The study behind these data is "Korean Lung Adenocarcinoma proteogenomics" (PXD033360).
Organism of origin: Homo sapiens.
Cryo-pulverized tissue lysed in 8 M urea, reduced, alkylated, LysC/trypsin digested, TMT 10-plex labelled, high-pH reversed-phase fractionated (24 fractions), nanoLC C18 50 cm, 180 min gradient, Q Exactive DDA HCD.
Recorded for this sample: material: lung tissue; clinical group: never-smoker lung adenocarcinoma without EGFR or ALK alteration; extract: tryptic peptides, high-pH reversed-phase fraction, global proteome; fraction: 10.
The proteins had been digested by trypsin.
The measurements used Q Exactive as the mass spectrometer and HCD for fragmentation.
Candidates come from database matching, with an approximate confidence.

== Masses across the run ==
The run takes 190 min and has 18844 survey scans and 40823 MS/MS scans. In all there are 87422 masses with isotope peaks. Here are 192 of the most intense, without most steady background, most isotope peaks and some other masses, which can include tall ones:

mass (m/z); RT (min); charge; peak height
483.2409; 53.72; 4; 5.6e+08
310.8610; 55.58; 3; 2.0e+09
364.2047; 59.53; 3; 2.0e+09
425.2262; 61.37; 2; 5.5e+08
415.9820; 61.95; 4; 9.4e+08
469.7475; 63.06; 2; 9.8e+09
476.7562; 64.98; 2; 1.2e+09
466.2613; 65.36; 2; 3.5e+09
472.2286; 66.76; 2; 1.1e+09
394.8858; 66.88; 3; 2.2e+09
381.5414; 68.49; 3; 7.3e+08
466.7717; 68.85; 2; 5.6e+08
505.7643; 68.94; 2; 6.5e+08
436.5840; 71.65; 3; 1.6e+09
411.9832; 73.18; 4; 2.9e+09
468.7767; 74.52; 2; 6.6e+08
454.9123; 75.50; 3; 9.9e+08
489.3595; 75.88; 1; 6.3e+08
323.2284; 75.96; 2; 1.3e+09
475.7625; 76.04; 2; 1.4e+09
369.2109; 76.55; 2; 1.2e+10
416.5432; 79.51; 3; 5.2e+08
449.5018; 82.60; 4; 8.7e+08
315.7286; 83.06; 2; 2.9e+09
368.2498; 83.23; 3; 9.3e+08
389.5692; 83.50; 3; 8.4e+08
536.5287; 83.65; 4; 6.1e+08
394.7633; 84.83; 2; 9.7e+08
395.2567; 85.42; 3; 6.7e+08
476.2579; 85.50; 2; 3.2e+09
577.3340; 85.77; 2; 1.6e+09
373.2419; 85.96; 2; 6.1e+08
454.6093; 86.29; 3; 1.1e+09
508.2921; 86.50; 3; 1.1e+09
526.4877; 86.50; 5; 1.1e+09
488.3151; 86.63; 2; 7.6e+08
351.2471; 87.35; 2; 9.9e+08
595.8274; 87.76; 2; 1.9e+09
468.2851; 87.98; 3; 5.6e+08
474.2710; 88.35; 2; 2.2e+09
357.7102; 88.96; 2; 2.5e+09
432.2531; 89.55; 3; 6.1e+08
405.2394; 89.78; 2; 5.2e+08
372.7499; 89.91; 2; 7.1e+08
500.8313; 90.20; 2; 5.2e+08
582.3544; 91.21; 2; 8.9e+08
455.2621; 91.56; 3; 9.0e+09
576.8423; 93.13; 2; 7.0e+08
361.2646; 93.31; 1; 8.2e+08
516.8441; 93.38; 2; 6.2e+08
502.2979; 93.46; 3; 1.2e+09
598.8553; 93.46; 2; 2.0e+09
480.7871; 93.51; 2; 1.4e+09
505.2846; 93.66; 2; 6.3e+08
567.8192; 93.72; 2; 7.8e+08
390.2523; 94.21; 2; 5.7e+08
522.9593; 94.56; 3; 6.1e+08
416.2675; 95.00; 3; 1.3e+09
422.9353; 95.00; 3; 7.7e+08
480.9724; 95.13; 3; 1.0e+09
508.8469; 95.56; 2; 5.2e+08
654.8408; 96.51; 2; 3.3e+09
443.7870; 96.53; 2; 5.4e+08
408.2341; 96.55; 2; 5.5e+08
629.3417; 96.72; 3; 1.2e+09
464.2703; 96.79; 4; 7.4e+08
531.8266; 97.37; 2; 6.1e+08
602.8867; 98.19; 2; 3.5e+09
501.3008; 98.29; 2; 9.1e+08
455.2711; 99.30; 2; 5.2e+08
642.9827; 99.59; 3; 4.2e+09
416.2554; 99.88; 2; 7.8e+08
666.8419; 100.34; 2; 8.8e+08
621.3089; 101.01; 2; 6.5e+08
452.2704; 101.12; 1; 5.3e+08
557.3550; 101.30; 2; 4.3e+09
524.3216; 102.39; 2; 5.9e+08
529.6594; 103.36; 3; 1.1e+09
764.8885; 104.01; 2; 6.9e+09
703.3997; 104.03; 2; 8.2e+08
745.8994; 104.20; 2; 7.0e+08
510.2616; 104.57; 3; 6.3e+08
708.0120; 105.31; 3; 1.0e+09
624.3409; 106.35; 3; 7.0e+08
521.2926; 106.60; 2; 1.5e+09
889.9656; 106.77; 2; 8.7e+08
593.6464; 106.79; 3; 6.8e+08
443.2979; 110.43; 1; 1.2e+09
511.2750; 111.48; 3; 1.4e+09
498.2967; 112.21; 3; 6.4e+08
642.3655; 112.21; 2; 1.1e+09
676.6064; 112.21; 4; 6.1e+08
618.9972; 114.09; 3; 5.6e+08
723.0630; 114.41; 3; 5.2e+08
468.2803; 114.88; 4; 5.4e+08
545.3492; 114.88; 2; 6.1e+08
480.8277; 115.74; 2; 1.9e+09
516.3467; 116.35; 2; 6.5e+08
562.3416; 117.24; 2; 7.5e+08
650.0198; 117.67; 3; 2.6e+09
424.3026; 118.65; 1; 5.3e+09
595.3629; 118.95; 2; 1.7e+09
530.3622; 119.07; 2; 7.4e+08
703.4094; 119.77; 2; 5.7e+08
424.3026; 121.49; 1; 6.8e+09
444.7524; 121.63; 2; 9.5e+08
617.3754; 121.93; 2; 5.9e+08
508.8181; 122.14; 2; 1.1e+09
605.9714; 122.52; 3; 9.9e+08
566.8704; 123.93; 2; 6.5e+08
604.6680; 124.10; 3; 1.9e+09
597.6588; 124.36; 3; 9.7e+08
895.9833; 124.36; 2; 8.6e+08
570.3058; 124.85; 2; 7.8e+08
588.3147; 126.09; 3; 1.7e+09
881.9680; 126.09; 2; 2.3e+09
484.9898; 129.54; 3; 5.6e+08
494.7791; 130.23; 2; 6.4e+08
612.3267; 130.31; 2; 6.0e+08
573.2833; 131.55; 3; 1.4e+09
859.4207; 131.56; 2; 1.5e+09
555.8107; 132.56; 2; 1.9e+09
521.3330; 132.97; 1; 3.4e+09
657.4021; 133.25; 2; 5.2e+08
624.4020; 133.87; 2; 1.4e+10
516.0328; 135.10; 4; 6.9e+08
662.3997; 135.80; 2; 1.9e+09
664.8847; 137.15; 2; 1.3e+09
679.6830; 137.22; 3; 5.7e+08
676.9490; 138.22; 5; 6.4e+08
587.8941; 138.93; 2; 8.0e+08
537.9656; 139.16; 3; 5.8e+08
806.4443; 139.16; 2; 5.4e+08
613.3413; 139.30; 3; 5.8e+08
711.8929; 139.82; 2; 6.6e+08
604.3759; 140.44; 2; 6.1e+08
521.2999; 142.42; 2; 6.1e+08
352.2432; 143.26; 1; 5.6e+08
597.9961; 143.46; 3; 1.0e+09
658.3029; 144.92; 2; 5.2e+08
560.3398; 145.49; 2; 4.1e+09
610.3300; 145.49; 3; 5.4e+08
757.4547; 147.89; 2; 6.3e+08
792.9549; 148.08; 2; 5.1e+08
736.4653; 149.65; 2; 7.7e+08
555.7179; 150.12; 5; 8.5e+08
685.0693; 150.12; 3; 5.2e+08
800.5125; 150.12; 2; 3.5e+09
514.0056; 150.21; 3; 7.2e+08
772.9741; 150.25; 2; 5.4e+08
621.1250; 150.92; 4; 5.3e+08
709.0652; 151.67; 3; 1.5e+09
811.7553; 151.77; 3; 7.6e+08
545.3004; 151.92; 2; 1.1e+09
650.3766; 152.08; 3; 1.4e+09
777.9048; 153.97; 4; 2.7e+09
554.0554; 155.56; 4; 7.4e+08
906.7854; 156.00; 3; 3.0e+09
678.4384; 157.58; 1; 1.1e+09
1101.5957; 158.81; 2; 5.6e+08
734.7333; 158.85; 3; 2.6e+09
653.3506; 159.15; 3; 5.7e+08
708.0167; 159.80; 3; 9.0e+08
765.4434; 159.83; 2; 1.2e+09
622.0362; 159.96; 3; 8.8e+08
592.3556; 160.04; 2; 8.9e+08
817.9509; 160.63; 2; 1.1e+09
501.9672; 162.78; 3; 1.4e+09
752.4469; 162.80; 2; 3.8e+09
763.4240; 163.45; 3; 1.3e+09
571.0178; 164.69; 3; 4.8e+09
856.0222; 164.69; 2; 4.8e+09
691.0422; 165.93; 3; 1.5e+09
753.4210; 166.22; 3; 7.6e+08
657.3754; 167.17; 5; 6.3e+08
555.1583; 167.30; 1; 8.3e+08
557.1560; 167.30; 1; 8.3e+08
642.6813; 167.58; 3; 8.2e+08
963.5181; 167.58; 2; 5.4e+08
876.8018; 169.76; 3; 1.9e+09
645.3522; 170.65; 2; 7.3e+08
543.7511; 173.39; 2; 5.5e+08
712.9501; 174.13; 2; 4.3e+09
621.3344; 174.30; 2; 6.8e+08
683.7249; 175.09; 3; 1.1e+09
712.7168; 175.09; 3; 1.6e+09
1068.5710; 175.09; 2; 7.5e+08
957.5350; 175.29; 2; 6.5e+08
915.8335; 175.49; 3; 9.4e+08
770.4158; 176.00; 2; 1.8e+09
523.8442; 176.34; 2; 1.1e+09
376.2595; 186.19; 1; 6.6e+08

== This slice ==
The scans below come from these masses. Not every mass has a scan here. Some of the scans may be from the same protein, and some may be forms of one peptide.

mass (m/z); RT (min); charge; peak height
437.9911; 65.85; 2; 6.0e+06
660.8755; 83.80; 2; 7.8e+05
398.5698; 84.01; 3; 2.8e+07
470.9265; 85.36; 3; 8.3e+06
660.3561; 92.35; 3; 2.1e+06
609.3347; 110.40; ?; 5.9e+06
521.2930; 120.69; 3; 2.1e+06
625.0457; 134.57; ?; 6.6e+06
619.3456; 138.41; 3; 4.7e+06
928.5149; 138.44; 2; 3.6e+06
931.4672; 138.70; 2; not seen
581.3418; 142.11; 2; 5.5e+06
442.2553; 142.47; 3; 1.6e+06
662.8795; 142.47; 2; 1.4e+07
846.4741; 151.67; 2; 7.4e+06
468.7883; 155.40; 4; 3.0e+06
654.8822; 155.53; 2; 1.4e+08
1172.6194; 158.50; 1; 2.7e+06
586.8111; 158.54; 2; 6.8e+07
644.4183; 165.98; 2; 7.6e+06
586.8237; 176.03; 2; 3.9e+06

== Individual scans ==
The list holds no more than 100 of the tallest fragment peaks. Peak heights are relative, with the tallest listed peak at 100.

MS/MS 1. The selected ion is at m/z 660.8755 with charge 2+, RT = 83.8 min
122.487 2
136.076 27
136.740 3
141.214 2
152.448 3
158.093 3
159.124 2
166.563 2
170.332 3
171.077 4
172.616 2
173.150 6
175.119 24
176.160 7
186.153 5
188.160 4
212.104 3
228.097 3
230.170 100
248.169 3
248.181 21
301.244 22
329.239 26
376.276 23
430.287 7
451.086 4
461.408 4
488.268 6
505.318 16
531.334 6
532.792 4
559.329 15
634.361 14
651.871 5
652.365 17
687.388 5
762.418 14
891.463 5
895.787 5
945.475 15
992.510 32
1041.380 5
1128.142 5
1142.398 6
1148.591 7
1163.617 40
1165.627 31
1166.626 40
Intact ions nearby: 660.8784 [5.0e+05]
Peptide call: [TMT6plex]-VTEQEEK[TMT6plex]
ID confidence: confident, 99%
Alternatives: nothing close
Annotation:
tag ion	230.170
a1	301.244
b1	329.239
y1	376.276
b2	430.287
y2	505.318
a3	531.334
b3	559.329
y3	634.361
prec-H2O 2+	651.871
prec-NH3 2+	652.365
b4	687.388
y4	762.418
y5	891.463
b6	945.475
y6	992.510

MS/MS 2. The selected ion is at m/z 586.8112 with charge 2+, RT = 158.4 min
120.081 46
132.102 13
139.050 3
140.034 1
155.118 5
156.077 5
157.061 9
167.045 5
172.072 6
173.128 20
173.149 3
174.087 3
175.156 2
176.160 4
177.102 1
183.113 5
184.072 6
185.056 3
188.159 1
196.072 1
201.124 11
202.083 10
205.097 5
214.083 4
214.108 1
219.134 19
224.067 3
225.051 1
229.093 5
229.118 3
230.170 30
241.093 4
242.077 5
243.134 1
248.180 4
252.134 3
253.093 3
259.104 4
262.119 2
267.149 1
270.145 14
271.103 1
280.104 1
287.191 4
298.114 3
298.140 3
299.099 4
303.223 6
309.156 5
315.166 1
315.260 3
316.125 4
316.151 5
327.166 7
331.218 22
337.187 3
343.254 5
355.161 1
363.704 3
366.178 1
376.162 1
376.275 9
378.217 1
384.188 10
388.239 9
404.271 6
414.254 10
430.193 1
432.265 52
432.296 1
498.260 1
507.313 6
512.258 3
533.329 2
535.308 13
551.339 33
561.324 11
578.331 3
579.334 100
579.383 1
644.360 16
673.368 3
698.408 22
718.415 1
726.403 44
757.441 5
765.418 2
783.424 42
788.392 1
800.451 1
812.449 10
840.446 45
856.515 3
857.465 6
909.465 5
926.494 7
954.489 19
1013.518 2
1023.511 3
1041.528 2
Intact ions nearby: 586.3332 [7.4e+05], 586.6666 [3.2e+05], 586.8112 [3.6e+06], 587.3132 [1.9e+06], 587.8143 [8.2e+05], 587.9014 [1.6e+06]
Peptide call: [TMT6plex]-TTFFGGNSI
ID confidence: confident, 99%
Alternatives: nothing close
Annotation:
immonium F	120.081
y1	132.102
int. GN	172.072
int. NS-CO	174.087
int. FG-CO	177.102
int. NS-H2O	184.072
y2-H2O	201.124
int. NS	202.083
int. FG	205.097
y2	219.134
int. GGN	229.093
tag ion	230.170
int. GNS-H2O	241.093
int. GNS	259.104
int. FGG	262.119
a1	303.223
y3-H2O	315.166
int. GGNS	316.125
y3-NH3	316.151
b1	331.218
int. FGGN	376.162
a2	404.271
b2-H2O	414.254
y5-NH3	430.193
b2	432.265
a3	551.339
b3-H2O	561.324
b3	579.334
a4	698.408
b4	726.403
b5-H2O	765.418
b5	783.424
a6	812.449
b6	840.446
a7	926.494
b7	954.489
b8-H2O	1023.511
b8	1041.528

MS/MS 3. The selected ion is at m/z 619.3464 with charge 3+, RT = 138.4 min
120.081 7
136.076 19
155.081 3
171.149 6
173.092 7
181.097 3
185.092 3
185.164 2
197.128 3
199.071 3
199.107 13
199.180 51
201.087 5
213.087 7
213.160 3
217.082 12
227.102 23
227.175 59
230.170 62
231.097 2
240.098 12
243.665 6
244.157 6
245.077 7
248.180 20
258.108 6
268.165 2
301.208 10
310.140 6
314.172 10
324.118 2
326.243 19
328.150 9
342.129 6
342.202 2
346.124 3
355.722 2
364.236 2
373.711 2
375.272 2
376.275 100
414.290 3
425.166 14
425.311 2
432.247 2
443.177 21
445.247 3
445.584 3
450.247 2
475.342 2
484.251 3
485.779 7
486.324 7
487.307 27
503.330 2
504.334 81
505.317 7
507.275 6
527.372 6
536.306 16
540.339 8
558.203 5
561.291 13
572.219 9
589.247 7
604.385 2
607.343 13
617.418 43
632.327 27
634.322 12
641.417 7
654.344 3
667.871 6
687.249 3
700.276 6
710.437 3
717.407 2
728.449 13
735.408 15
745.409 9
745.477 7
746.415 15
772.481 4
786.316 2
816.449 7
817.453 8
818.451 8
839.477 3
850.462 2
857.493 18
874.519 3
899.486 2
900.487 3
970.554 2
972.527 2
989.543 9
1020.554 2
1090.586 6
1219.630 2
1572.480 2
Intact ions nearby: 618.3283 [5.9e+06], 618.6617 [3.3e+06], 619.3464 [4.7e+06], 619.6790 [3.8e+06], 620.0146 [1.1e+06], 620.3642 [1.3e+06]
Peptide call: LLVVDPETDEQLQK[TMT6plex]
ID confidence: confident, 99%
Alternatives: nothing close
Annotation:
int. DP-CO	185.092
int. LV-CO	185.164
int. TD-H2O	199.071
int. PE-CO	199.107
a2	199.180
int. DP	213.087
int. LV	213.160
int. TD	217.082
int. PE	227.102
b2	227.175
tag ion	230.170
int. ET	231.097
int. EQ-H2O	240.098
y2-NH3 2+	244.157
int. DE	245.077
int. EQ	258.108
int. PET-H2O	310.140
int. VVD	314.172
int. DPE-H2O	324.118
b3	326.243
int. PET	328.150
int. DPE	342.129
int. ETD	346.124
y1	376.275
b4	425.311
int. DPET	443.177
y2-H2O	486.324
y2-NH3	487.307
y2	504.334
b5	540.339
int. PETDE	572.219
y3	617.418
int. PETDEQ	700.276
y4-NH3	728.449
y4	745.477
y5-NH3	857.493
y5	874.519
y6-NH3	972.527
y6	989.543
y7	1090.586
y8	1219.630

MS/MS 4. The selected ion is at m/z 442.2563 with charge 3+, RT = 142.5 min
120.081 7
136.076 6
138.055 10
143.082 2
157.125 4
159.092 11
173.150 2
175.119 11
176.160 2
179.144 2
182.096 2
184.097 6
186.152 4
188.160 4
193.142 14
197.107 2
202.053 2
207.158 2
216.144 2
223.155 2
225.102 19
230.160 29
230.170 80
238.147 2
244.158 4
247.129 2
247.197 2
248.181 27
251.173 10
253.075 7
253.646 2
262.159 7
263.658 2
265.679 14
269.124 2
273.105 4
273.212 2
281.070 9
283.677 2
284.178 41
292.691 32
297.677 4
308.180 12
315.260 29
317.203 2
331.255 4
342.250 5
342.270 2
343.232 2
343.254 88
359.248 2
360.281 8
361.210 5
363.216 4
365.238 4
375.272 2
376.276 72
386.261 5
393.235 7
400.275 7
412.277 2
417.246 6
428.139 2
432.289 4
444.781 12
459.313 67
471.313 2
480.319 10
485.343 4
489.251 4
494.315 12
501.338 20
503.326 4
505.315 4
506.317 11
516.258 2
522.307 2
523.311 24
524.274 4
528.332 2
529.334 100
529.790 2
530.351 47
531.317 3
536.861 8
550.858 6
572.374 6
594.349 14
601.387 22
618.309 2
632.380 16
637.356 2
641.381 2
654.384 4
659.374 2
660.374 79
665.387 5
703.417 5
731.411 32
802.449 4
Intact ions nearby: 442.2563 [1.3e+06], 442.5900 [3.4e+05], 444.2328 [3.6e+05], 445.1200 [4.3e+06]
Peptide call: [TMT6plex]-LWMAAM[Oxidation]K[TMT6plex]
ID confidence: confident, 99%
Alternatives: nothing close
Annotation:
int. AA	143.082
immonium W	159.092
y2-CH4SO 2+	230.160
tag ion	230.170
y2-NH3 2+	253.646
y2 2+	262.159
y3-CH4SO 2+	265.679
y3 2+	297.677
a1	315.260
b1	343.254
y1-NH3	359.248
y1	376.276
y2-CH4SO	459.313
a2	501.338
y2	523.311
b2	529.334
y3-CH4SO	530.351
y3	594.349
y4-CH4SO	601.387
a3	632.380
b3	660.374
y4	665.387
a4	703.417
b4	731.411
b5	802.449

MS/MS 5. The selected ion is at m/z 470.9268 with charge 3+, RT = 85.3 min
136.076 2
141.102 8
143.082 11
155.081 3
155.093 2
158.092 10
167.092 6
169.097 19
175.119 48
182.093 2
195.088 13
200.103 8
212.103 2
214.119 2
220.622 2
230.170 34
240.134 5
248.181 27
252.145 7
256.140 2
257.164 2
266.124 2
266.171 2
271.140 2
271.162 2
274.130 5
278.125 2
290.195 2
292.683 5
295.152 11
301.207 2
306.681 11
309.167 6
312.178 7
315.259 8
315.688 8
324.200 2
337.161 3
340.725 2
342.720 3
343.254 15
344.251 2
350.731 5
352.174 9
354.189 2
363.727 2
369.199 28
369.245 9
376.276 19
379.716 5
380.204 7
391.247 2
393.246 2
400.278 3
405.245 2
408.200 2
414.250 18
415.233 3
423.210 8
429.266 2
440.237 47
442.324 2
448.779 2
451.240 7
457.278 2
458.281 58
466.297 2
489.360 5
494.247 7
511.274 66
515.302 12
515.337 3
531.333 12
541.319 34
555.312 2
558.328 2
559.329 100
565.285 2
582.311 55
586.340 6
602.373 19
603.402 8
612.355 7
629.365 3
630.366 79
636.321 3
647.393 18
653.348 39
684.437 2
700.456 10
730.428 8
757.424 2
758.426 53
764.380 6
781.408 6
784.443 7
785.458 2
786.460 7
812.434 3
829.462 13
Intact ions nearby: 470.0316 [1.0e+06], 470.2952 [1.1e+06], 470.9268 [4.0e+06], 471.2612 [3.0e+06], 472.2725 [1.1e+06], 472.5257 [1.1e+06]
Peptide call: [TMT6plex]-LDTAQAAAAGHR
ID confidence: confident, 99%
Alternatives: nothing close
Annotation:
int. AA	143.082
y1-NH3	158.092
int. GH-CO	167.092
y1	175.119
int. GH	195.088
int. AQ	200.103
int. AAA	214.119
y4 2+	220.622
tag ion	230.170
y5 2+	256.140
int. AGH	266.124
int. AQA	271.140
y2-NH3	295.152
y2	312.178
a1	315.259
int. AAGH	337.161
b1	343.254
y3-NH3	352.174
y3	369.199
y4-NH3	423.210
y4	440.237
b2	458.281
y5-NH3	494.247
y5	511.274
a3	531.333
b3-H2O	541.319
b3	559.329
y6-NH3	565.285
y6	582.311
a4	602.373
b4-H2O	612.355
b4	630.366
y7-NH3	636.321
y7	653.348
a5	730.428
b5	758.426
y8-NH3	764.380
y8	781.408
b6-NH3	812.434
b6	829.462

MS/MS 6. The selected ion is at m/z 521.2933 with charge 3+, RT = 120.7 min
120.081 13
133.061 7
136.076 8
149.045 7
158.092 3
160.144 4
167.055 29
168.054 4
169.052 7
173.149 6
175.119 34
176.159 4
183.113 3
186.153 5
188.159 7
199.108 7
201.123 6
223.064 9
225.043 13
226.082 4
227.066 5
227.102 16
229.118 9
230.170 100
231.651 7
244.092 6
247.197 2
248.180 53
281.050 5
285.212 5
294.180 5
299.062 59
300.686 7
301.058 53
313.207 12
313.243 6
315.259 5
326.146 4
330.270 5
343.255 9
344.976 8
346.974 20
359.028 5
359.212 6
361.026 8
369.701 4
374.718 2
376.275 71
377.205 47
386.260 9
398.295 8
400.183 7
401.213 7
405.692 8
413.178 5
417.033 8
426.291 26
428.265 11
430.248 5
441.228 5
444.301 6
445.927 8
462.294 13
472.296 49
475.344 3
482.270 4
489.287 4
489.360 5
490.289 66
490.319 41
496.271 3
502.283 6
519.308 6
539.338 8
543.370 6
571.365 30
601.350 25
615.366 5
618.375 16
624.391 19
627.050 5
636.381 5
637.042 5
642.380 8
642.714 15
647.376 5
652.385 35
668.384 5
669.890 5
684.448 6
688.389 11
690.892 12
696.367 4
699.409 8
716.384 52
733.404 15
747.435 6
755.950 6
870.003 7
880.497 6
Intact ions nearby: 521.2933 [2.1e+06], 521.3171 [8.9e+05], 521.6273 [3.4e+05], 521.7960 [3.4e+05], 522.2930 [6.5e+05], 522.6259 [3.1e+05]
Peptide call: [TMT6plex]-M[Oxidation]LPEIDQNK[TMT6plex]
ID confidence: confident, 99%
Alternatives: nothing close
Annotation:
tag ion	230.170
y1	376.275
b1	377.205
b2-CH4SO	426.291
a2	462.294
b2	490.289
y2	490.319
y3-NH3	601.350
y3	618.375
b4-CH4SO	652.385
a4	688.389
b4	716.384
y4	733.404
b6-CH4SO	880.497

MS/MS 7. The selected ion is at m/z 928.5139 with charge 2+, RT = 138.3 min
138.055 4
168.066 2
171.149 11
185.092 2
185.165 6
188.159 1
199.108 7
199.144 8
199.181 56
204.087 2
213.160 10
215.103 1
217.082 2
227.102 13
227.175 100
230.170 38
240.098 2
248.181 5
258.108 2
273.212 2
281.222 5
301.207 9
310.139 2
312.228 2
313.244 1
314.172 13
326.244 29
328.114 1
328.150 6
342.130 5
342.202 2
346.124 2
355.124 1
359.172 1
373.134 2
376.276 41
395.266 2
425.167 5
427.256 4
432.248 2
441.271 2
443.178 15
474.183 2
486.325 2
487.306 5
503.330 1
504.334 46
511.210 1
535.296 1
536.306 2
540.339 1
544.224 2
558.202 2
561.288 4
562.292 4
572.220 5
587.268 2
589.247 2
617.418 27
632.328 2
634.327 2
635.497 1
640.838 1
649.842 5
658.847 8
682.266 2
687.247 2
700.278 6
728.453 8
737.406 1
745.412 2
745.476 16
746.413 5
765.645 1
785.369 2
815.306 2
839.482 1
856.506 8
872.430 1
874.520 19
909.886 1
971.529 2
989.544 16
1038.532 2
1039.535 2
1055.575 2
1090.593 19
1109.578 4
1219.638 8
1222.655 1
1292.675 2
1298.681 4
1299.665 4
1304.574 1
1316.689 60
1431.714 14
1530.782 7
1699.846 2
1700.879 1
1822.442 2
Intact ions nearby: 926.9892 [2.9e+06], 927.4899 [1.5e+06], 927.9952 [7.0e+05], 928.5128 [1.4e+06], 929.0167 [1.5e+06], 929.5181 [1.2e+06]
The same neutral mass as scan 3, at another charge and at about the same time. Shared peaks include that scan's y1, y2, y3, y4, y5, y6, y7 and y8.
Peptide call: LLVVDPETDEQLQK[TMT6plex]
ID confidence: confident, 99%
Alternatives: nothing close
Annotation:
int. VV-CO	171.149
int. LV-CO	185.165
int. PE-CO	199.108
int. VV	199.144
a2	199.181
int. LV	213.160
int. VD	215.103
int. TD	217.082
int. PE	227.102
b2	227.175
tag ion	230.170
int. EQ-H2O	240.098
int. EQ	258.108
int. PET-H2O	310.139
int. LVV	312.228
int. VVD	314.172
b3	326.244
int. ETD-H2O	328.114
int. PET	328.150
int. DPE	342.130
int. ETD	346.124
int. DEQ-H2O	355.124
int. DEQ	373.134
y1	376.276
int. LVVD	427.256
int. DPET	443.178
int. TDEQ	474.183
y2-H2O	486.325
y2-NH3	487.306
y2	504.334
b5	540.339
int. PETDE	572.220
y3	617.418
y9-H2O 2+	649.842
y9 2+	658.847
int. PETDEQ	700.278
y4-NH3	728.453
y4	745.476
y5-H2O	856.506
y5	874.520
y6-H2O	971.529
y6	989.544
y7	1090.593
y8	1219.638
y9-H2O	1298.681
y9-NH3	1299.665
y9	1316.689
y10	1431.714
y11	1530.782

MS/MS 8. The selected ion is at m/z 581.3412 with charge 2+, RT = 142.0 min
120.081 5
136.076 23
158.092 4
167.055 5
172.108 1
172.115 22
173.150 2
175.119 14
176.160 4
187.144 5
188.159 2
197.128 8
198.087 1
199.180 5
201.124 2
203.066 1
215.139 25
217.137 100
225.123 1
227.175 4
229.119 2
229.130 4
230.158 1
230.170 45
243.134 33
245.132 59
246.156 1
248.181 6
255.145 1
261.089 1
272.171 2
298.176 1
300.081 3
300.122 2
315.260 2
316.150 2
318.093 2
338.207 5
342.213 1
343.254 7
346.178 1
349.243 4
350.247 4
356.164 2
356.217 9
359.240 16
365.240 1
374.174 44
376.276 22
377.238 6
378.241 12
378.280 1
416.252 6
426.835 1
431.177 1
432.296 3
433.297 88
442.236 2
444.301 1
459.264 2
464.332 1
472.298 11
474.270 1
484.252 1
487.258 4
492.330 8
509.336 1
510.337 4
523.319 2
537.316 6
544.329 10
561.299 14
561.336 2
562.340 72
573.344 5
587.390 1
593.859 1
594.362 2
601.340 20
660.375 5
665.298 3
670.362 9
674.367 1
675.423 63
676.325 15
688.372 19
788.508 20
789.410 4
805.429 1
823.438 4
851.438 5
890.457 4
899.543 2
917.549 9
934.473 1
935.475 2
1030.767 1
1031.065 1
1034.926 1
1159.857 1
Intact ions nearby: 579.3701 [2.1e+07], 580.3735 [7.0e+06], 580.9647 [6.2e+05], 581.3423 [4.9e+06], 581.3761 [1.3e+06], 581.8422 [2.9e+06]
Peptide call: MLEILEGK[TMT6plex]
ID confidence: confident, 99%
Alternatives: nothing close
Annotation:
int. IL-CO	199.180
int. LE-CO	215.139
a2	217.137
int. LE-H2O	225.123
int. IL	227.175
tag ion	230.170
int. LE	243.134
b2	245.132
int. LEI-H2O	338.207
a3	346.178
b3-H2O	356.164
int. LEI	356.217
b3	374.174
y1	376.276
y2	433.297
a4	459.264
b4	487.258
y3-H2O	544.329
y3	562.340
y4	675.423
y5	788.508
y6-H2O	899.543
y6	917.549

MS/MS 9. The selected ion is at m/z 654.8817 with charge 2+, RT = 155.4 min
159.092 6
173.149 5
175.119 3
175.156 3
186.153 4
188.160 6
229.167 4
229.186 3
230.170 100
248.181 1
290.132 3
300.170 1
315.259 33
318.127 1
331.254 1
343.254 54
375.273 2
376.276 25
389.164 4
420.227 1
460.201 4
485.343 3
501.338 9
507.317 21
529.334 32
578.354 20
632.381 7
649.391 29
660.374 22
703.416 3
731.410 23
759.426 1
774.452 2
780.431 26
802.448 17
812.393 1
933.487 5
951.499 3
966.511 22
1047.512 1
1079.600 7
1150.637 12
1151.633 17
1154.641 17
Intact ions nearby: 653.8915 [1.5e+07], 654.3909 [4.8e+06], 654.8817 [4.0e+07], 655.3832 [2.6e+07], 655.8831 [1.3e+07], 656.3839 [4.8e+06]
Relative to scan 4, the neutral mass is about 16.00 Da lighter. The peaks in common include that scan's b1, b2, b3, b4, b5 and y1. Moved by the same mass: scan 4's y2 to 507.317, y3 to 578.354, y4 to 649.391.
Peptide call: [TMT6plex]-LWMAAMK[TMT6plex]
ID confidence: confident, 99%
Alternatives: nothing close
Annotation:
immonium W	159.092
tag ion	230.170
int. WM-CO	290.132
a1	315.259
int. WM	318.127
b1	343.254
y1	376.276
int. WMA	389.164
int. WMAA	460.201
a2	501.338
y2	507.317
b2	529.334
y3	578.354
a3	632.381
y4	649.391
b3	660.374
a4	703.416
b4	731.410
a5	774.452
y5	780.431
b5	802.448
b6	933.487
y6	966.511

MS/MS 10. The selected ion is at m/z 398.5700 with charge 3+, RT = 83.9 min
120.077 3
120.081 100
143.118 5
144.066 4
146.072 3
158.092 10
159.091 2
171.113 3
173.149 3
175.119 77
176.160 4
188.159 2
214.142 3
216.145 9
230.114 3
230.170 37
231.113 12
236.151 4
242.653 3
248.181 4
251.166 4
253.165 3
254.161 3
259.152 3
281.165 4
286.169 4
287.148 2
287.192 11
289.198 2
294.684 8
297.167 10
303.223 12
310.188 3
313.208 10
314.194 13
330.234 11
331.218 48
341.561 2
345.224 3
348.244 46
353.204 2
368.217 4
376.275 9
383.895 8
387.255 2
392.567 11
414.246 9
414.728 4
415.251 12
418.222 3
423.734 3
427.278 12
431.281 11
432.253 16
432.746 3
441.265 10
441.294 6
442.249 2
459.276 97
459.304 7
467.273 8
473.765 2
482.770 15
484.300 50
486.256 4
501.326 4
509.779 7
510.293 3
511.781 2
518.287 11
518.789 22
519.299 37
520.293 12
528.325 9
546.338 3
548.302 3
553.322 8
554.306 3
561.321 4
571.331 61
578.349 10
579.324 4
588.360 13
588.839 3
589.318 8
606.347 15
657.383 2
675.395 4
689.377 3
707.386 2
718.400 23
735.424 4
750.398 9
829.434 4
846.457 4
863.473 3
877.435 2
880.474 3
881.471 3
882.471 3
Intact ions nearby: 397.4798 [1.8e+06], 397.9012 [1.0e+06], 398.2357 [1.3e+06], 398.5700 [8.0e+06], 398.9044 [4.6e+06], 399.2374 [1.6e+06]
Peptide call: [TMT6plex]-TQFSGLRR
ID confidence: confident, 99%
Alternatives: nothing close
Annotation:
immonium F	120.081
int. GL-CO	143.118
y1-NH3	158.092
int. GL	171.113
y1	175.119
y3-NH3 2+	214.142
tag ion	230.170
y4-NH3 2+	242.653
y4 2+	251.166
y5-NH3 2+	286.169
y5 2+	294.684
a1	303.223
y2-H2O	313.208
y2-NH3	314.194
b1	331.218
y6 2+	368.217
prec-H2O 3+	392.567
int. SGLR	414.246
y7-NH3 2+	423.734
y3-NH3	427.278
a2	431.281
y7 2+	432.253
b2-H2O	441.265
b2-NH3	442.249
b2	459.276
y4-NH3	484.300
y4	501.326
b7 2+	510.293
y5-NH3	571.331
a3	578.349
y5	588.360
b3-NH3	589.318
b3	606.347
y6-NH3	718.400
y6	735.424
b5	750.398
b6-NH3	846.457
b6	863.473

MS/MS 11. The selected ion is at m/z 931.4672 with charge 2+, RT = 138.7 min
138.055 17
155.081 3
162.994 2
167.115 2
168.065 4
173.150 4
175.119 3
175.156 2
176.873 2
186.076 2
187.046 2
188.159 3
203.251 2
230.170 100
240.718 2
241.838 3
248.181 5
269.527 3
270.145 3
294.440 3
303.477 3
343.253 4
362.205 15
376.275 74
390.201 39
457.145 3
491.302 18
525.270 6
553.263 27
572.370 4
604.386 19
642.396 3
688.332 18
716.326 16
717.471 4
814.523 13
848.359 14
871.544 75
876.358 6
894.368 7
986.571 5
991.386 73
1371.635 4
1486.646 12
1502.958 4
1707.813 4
Peptide call: [TMT6plex]-C[Carbamidomethyl]YYC[Carbamidomethyl]N[Deamidated]GPILDK[TMT6plex]
ID confidence: confident, 99%
Alternatives: nothing close
Annotation:
int. GP	155.081
tag ion	230.170
a1	362.205
y1	376.275
b1	390.201
y2	491.302
a2	525.270
b2	553.263
y3	604.386
a3	688.332
b3	716.326
y4	717.471
y5	814.523
a4	848.359
y6	871.544
b4	876.358
y7	986.571
b5	991.386
b9	1371.635
b10	1486.646

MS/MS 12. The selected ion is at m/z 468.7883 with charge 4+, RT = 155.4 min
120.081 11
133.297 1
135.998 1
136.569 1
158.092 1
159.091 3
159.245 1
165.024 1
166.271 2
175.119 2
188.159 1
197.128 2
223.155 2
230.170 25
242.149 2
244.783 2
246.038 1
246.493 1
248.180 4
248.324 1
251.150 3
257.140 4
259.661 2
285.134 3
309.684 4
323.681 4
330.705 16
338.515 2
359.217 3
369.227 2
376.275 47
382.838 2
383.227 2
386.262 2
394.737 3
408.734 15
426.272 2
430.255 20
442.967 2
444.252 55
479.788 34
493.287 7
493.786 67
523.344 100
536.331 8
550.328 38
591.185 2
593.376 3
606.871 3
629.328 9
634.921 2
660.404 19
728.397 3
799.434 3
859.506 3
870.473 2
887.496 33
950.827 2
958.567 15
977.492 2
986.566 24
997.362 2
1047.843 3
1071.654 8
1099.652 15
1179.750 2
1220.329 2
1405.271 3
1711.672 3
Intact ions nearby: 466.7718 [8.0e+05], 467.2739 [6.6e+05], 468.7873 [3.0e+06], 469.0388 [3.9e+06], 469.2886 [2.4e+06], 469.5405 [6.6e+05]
Peptide call: [TMT6plex]-MREVAAVLLHFK[TMT6plex]
ID confidence: confident, 99%
Alternatives: nothing close
Annotation:
immonium F	120.081
int. LH-CO	223.155
tag ion	230.170
int. VAA	242.149
int. LH	251.150
int. HF-CO	257.140
int. HF	285.134
b3 2+	323.681
y3 2+	330.705
y1	376.275
b5 2+	408.734
b6 2+	444.252
b7 2+	493.786
y2	523.344
b8 2+	550.328
b9 2+	606.871
b3-NH3	629.328
y3	660.404
b4-NH3	728.397
b5-NH3	799.434
a6	859.506
b6-NH3	870.473
b6	887.496
a7	958.567
b7	986.566
a8	1071.654
b8	1099.652

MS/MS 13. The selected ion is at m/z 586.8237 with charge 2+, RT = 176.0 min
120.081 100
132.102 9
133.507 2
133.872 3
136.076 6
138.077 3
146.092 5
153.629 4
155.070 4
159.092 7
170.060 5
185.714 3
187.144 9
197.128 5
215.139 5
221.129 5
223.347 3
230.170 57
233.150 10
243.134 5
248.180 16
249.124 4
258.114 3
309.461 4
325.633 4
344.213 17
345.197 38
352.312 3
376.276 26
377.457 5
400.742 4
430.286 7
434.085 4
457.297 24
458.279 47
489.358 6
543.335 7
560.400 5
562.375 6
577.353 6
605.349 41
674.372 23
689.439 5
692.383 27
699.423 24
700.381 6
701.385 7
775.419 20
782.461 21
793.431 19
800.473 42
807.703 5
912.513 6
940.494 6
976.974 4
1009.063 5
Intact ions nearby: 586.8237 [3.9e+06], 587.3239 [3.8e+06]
Peptide call: [TMT6plex]-DLFSTFTI
ID confidence: confident, 99%
Alternatives: nothing close
Annotation:
immonium F	120.081
y1	132.102
y2-H2O	215.139
int. TF-CO	221.129
tag ion	230.170
y2	233.150
int. TF	249.124
b1	345.197
a2	430.286
b2	458.279
a3	577.353
b3	605.349
b4-H2O	674.372
b4	692.383
b5-H2O	775.419
b5	793.431
b6	940.494

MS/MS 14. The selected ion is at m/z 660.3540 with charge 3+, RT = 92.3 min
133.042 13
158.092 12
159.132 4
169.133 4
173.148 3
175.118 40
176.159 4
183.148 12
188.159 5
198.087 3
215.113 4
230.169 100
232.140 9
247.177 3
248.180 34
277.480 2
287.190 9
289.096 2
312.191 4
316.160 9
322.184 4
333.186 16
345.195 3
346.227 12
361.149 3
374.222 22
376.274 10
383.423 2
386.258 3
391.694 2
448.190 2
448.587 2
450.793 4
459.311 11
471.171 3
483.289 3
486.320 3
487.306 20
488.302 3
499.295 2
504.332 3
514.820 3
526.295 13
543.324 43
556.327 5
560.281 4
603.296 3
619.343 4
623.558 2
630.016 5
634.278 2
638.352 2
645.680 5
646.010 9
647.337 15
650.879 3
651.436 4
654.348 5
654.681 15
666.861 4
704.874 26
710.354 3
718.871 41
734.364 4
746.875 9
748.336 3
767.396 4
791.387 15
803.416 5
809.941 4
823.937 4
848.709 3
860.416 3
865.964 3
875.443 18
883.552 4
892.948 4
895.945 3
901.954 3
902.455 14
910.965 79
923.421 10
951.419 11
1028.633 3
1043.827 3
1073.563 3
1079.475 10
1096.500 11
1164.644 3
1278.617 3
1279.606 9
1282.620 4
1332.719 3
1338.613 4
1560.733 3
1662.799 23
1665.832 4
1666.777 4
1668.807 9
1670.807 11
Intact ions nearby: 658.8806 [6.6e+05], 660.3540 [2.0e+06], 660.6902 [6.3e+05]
Peptide call: [TMT6plex]-GSLC[Carbamidomethyl]SGC[Carbamidomethyl]QK[TMT6plex]PITGR
ID confidence: confident, 99%
Alternatives: nothing close
Annotation:
immonium C(cam)	133.042
y1-NH3	158.092
y1	175.118
y2-NH3	215.113
tag ion	230.169
y2	232.140
b1	287.190
int. C[Carbamidomethyl]Q	289.096
int. PIT	312.191
y3-NH3	316.160
y3	333.186
a2	346.227
b2	374.222
y6 2+	450.793
a3	459.311
int. QK[TMT6plex]	486.320
b3	487.306
y7 2+	514.820
y5-NH3	526.295
y5	543.324
a4	619.343
b4	647.337
prec-H2O 3+	654.348
prec-NH3 3+	654.681
y10 2+	666.861
b9-NH3 2+	710.354
b9 2+	718.871
b5	734.364
y11 2+	746.875
b10 2+	767.396
b6	791.387
y12 2+	803.416
b11 2+	823.937
y6-NH3	883.552
a7	923.421
b7	951.419
y7	1028.633
b8	1079.475
y10	1332.719

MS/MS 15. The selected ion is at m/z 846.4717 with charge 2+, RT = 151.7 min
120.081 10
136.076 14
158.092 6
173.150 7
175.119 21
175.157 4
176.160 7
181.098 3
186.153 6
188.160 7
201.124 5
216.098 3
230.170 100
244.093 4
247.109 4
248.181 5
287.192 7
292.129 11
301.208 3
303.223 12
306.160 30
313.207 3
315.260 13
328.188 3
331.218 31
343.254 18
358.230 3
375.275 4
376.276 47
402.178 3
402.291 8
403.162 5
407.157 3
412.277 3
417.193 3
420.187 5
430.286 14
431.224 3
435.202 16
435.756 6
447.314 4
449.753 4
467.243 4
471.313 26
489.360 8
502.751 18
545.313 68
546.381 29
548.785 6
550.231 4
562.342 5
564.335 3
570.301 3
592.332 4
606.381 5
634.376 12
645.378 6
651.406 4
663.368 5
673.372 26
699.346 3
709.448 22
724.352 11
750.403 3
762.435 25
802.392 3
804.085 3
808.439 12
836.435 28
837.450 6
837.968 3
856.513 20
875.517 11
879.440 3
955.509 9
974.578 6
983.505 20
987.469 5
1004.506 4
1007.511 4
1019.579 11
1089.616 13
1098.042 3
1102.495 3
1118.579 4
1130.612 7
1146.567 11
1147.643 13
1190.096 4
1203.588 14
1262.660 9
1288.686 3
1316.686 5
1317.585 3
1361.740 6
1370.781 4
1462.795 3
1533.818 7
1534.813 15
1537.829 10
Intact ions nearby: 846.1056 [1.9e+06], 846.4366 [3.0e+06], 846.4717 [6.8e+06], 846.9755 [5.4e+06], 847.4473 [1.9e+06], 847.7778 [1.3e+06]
Peptide call: [TMT6plex]-TVDQYFYGIK[TMT6plex]
ID confidence: confident, 99%
Alternatives: nothing close
Annotation:
immonium F	120.081
immonium Y	136.076
int. DQ-CO	216.098
tag ion	230.170
int. DQ	244.093
int. QY	292.129
a1	303.223
b1	331.218
y1	376.276
a2	402.291
int. DQY	407.157
b2-H2O	412.277
b2	430.286
y2	489.360
b3	545.313
y3	546.381
a4	645.378
b4	673.372
y4	709.448
a5	808.439
b5	836.435
prec-NH3 2+	837.968
y5	856.513
a6	955.509
b6	983.505
y6	1019.579
a7	1118.579
y7-NH3	1130.612
b7	1146.567
y7	1147.643
b8	1203.588
y8	1262.660
y9	1361.740

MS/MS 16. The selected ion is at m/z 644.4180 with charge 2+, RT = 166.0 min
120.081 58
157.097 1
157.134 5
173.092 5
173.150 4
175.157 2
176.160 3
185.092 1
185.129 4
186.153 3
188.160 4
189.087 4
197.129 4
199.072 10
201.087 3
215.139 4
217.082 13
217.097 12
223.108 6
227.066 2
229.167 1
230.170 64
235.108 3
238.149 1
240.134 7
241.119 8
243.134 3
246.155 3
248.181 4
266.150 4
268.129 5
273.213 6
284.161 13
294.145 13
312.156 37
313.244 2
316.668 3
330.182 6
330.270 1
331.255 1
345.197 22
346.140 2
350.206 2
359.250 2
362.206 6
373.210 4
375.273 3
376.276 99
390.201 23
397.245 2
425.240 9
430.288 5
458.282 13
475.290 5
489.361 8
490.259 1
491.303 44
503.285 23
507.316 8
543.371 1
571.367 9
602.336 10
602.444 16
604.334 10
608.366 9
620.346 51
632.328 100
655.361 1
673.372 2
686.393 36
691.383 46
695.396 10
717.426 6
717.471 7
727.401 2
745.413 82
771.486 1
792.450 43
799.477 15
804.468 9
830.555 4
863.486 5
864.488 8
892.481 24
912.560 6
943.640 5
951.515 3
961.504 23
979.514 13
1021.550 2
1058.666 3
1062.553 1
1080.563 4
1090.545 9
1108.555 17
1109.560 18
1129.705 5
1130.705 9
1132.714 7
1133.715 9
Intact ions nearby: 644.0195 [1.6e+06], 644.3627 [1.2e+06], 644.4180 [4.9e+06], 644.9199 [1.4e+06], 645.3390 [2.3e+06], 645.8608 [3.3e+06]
Peptide call: [TMT6plex]-DIIDIIK[TMT6plex]
ID confidence: leaning, 65%
Alternatives: [TMT6plex]-DLLDLIK[TMT6plex] [doubtful, 30%]
Annotation for the leading candidate:
tag ion	230.170
b1	345.197
y1-NH3	359.250
y1	376.276
a2	430.288
b2	458.282
y2	489.361
a3	543.371
b3	571.367
y3	602.444
b4	686.393
y4	717.471
a5	771.486
b5	799.477
y5	830.555
b6	912.560
y6	943.640

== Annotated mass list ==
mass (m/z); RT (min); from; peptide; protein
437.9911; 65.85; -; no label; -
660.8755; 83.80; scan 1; [TMT6plex]-VTEQEEK[TMT6plex]; PDS5B
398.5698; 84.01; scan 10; [TMT6plex]-TQFSGLRR; MAN2B1
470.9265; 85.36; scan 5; [TMT6plex]-LDTAQAAAAGHR; MAN2B1
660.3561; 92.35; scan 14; [TMT6plex]-GSLC[Carbamidomethyl]SGC[Carbamidomethyl]QK[TMT6plex]PITGR; PXN
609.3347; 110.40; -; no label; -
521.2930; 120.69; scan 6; [TMT6plex]-M[Oxidation]LPEIDQNK[TMT6plex]; EIF4G2
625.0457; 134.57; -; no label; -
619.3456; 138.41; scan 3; LLVVDPETDEQLQK[TMT6plex]; NHERF1
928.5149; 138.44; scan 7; LLVVDPETDEQLQK[TMT6plex]; NHERF1
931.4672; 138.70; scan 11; [TMT6plex]-C[Carbamidomethyl]YYC[Carbamidomethyl]N[Deamidated]GPILDK[TMT6plex]; PXN
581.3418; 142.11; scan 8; MLEILEGK[TMT6plex]; EIF4G2
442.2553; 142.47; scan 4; [TMT6plex]-LWMAAM[Oxidation]K[TMT6plex]; GSTO1
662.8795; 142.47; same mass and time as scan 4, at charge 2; [TMT6plex]-LWMAAM[Oxidation]K[TMT6plex]; GSTO1
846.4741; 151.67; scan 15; [TMT6plex]-TVDQYFYGIK[TMT6plex]; MAN2B1
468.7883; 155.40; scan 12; [TMT6plex]-MREVAAVLLHFK[TMT6plex]; EXOC5
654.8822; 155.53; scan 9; [TMT6plex]-LWMAAMK[TMT6plex]; GSTO1
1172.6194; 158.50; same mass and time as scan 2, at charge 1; [TMT6plex]-TTFFGGNSI; GSTO1
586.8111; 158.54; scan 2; [TMT6plex]-TTFFGGNSI; GSTO1
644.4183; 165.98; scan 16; [TMT6plex]-DIIDIIK[TMT6plex] (I or L uncertain); PDS5B (or a close relative)
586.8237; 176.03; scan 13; [TMT6plex]-DLFSTFTI; MAN2B1

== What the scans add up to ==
- Scans 1 and 16: 2 peptides of Sister chromatid cohesion protein PDS5 homolog B (PDS5B, Q9NTI5). These scans cover residues 508-514 and 1222-1228 of its 1447 residues. 1 of the peptides could also come from a close relative.
- Scans 2, 4 and 9: 2 peptides of Glutathione S-transferase omega-1 (GSTO1, P78417). These scans cover residues 162-170 and 201-207 of its 241 residues.
- Scans 5, 10, 13 and 15: 4 peptides of Lysosomal alpha-mannosidase (MAN2B1, O00754). These scans cover residues 80-89, 846-857, 887-894 and 941-948 of its 1011 residues.
- Scans 6 and 8: 2 peptides of Eukaryotic translation initiation factor 4 gamma 2 (EIF4G2, P78344). These scans cover residues 704-712 and 715-722 of its 907 residues.
- Scans 11 and 14: 2 peptides of Paxillin (PXN, P49023). These scans cover residues 417-427 and 532-545 of its 591 residues.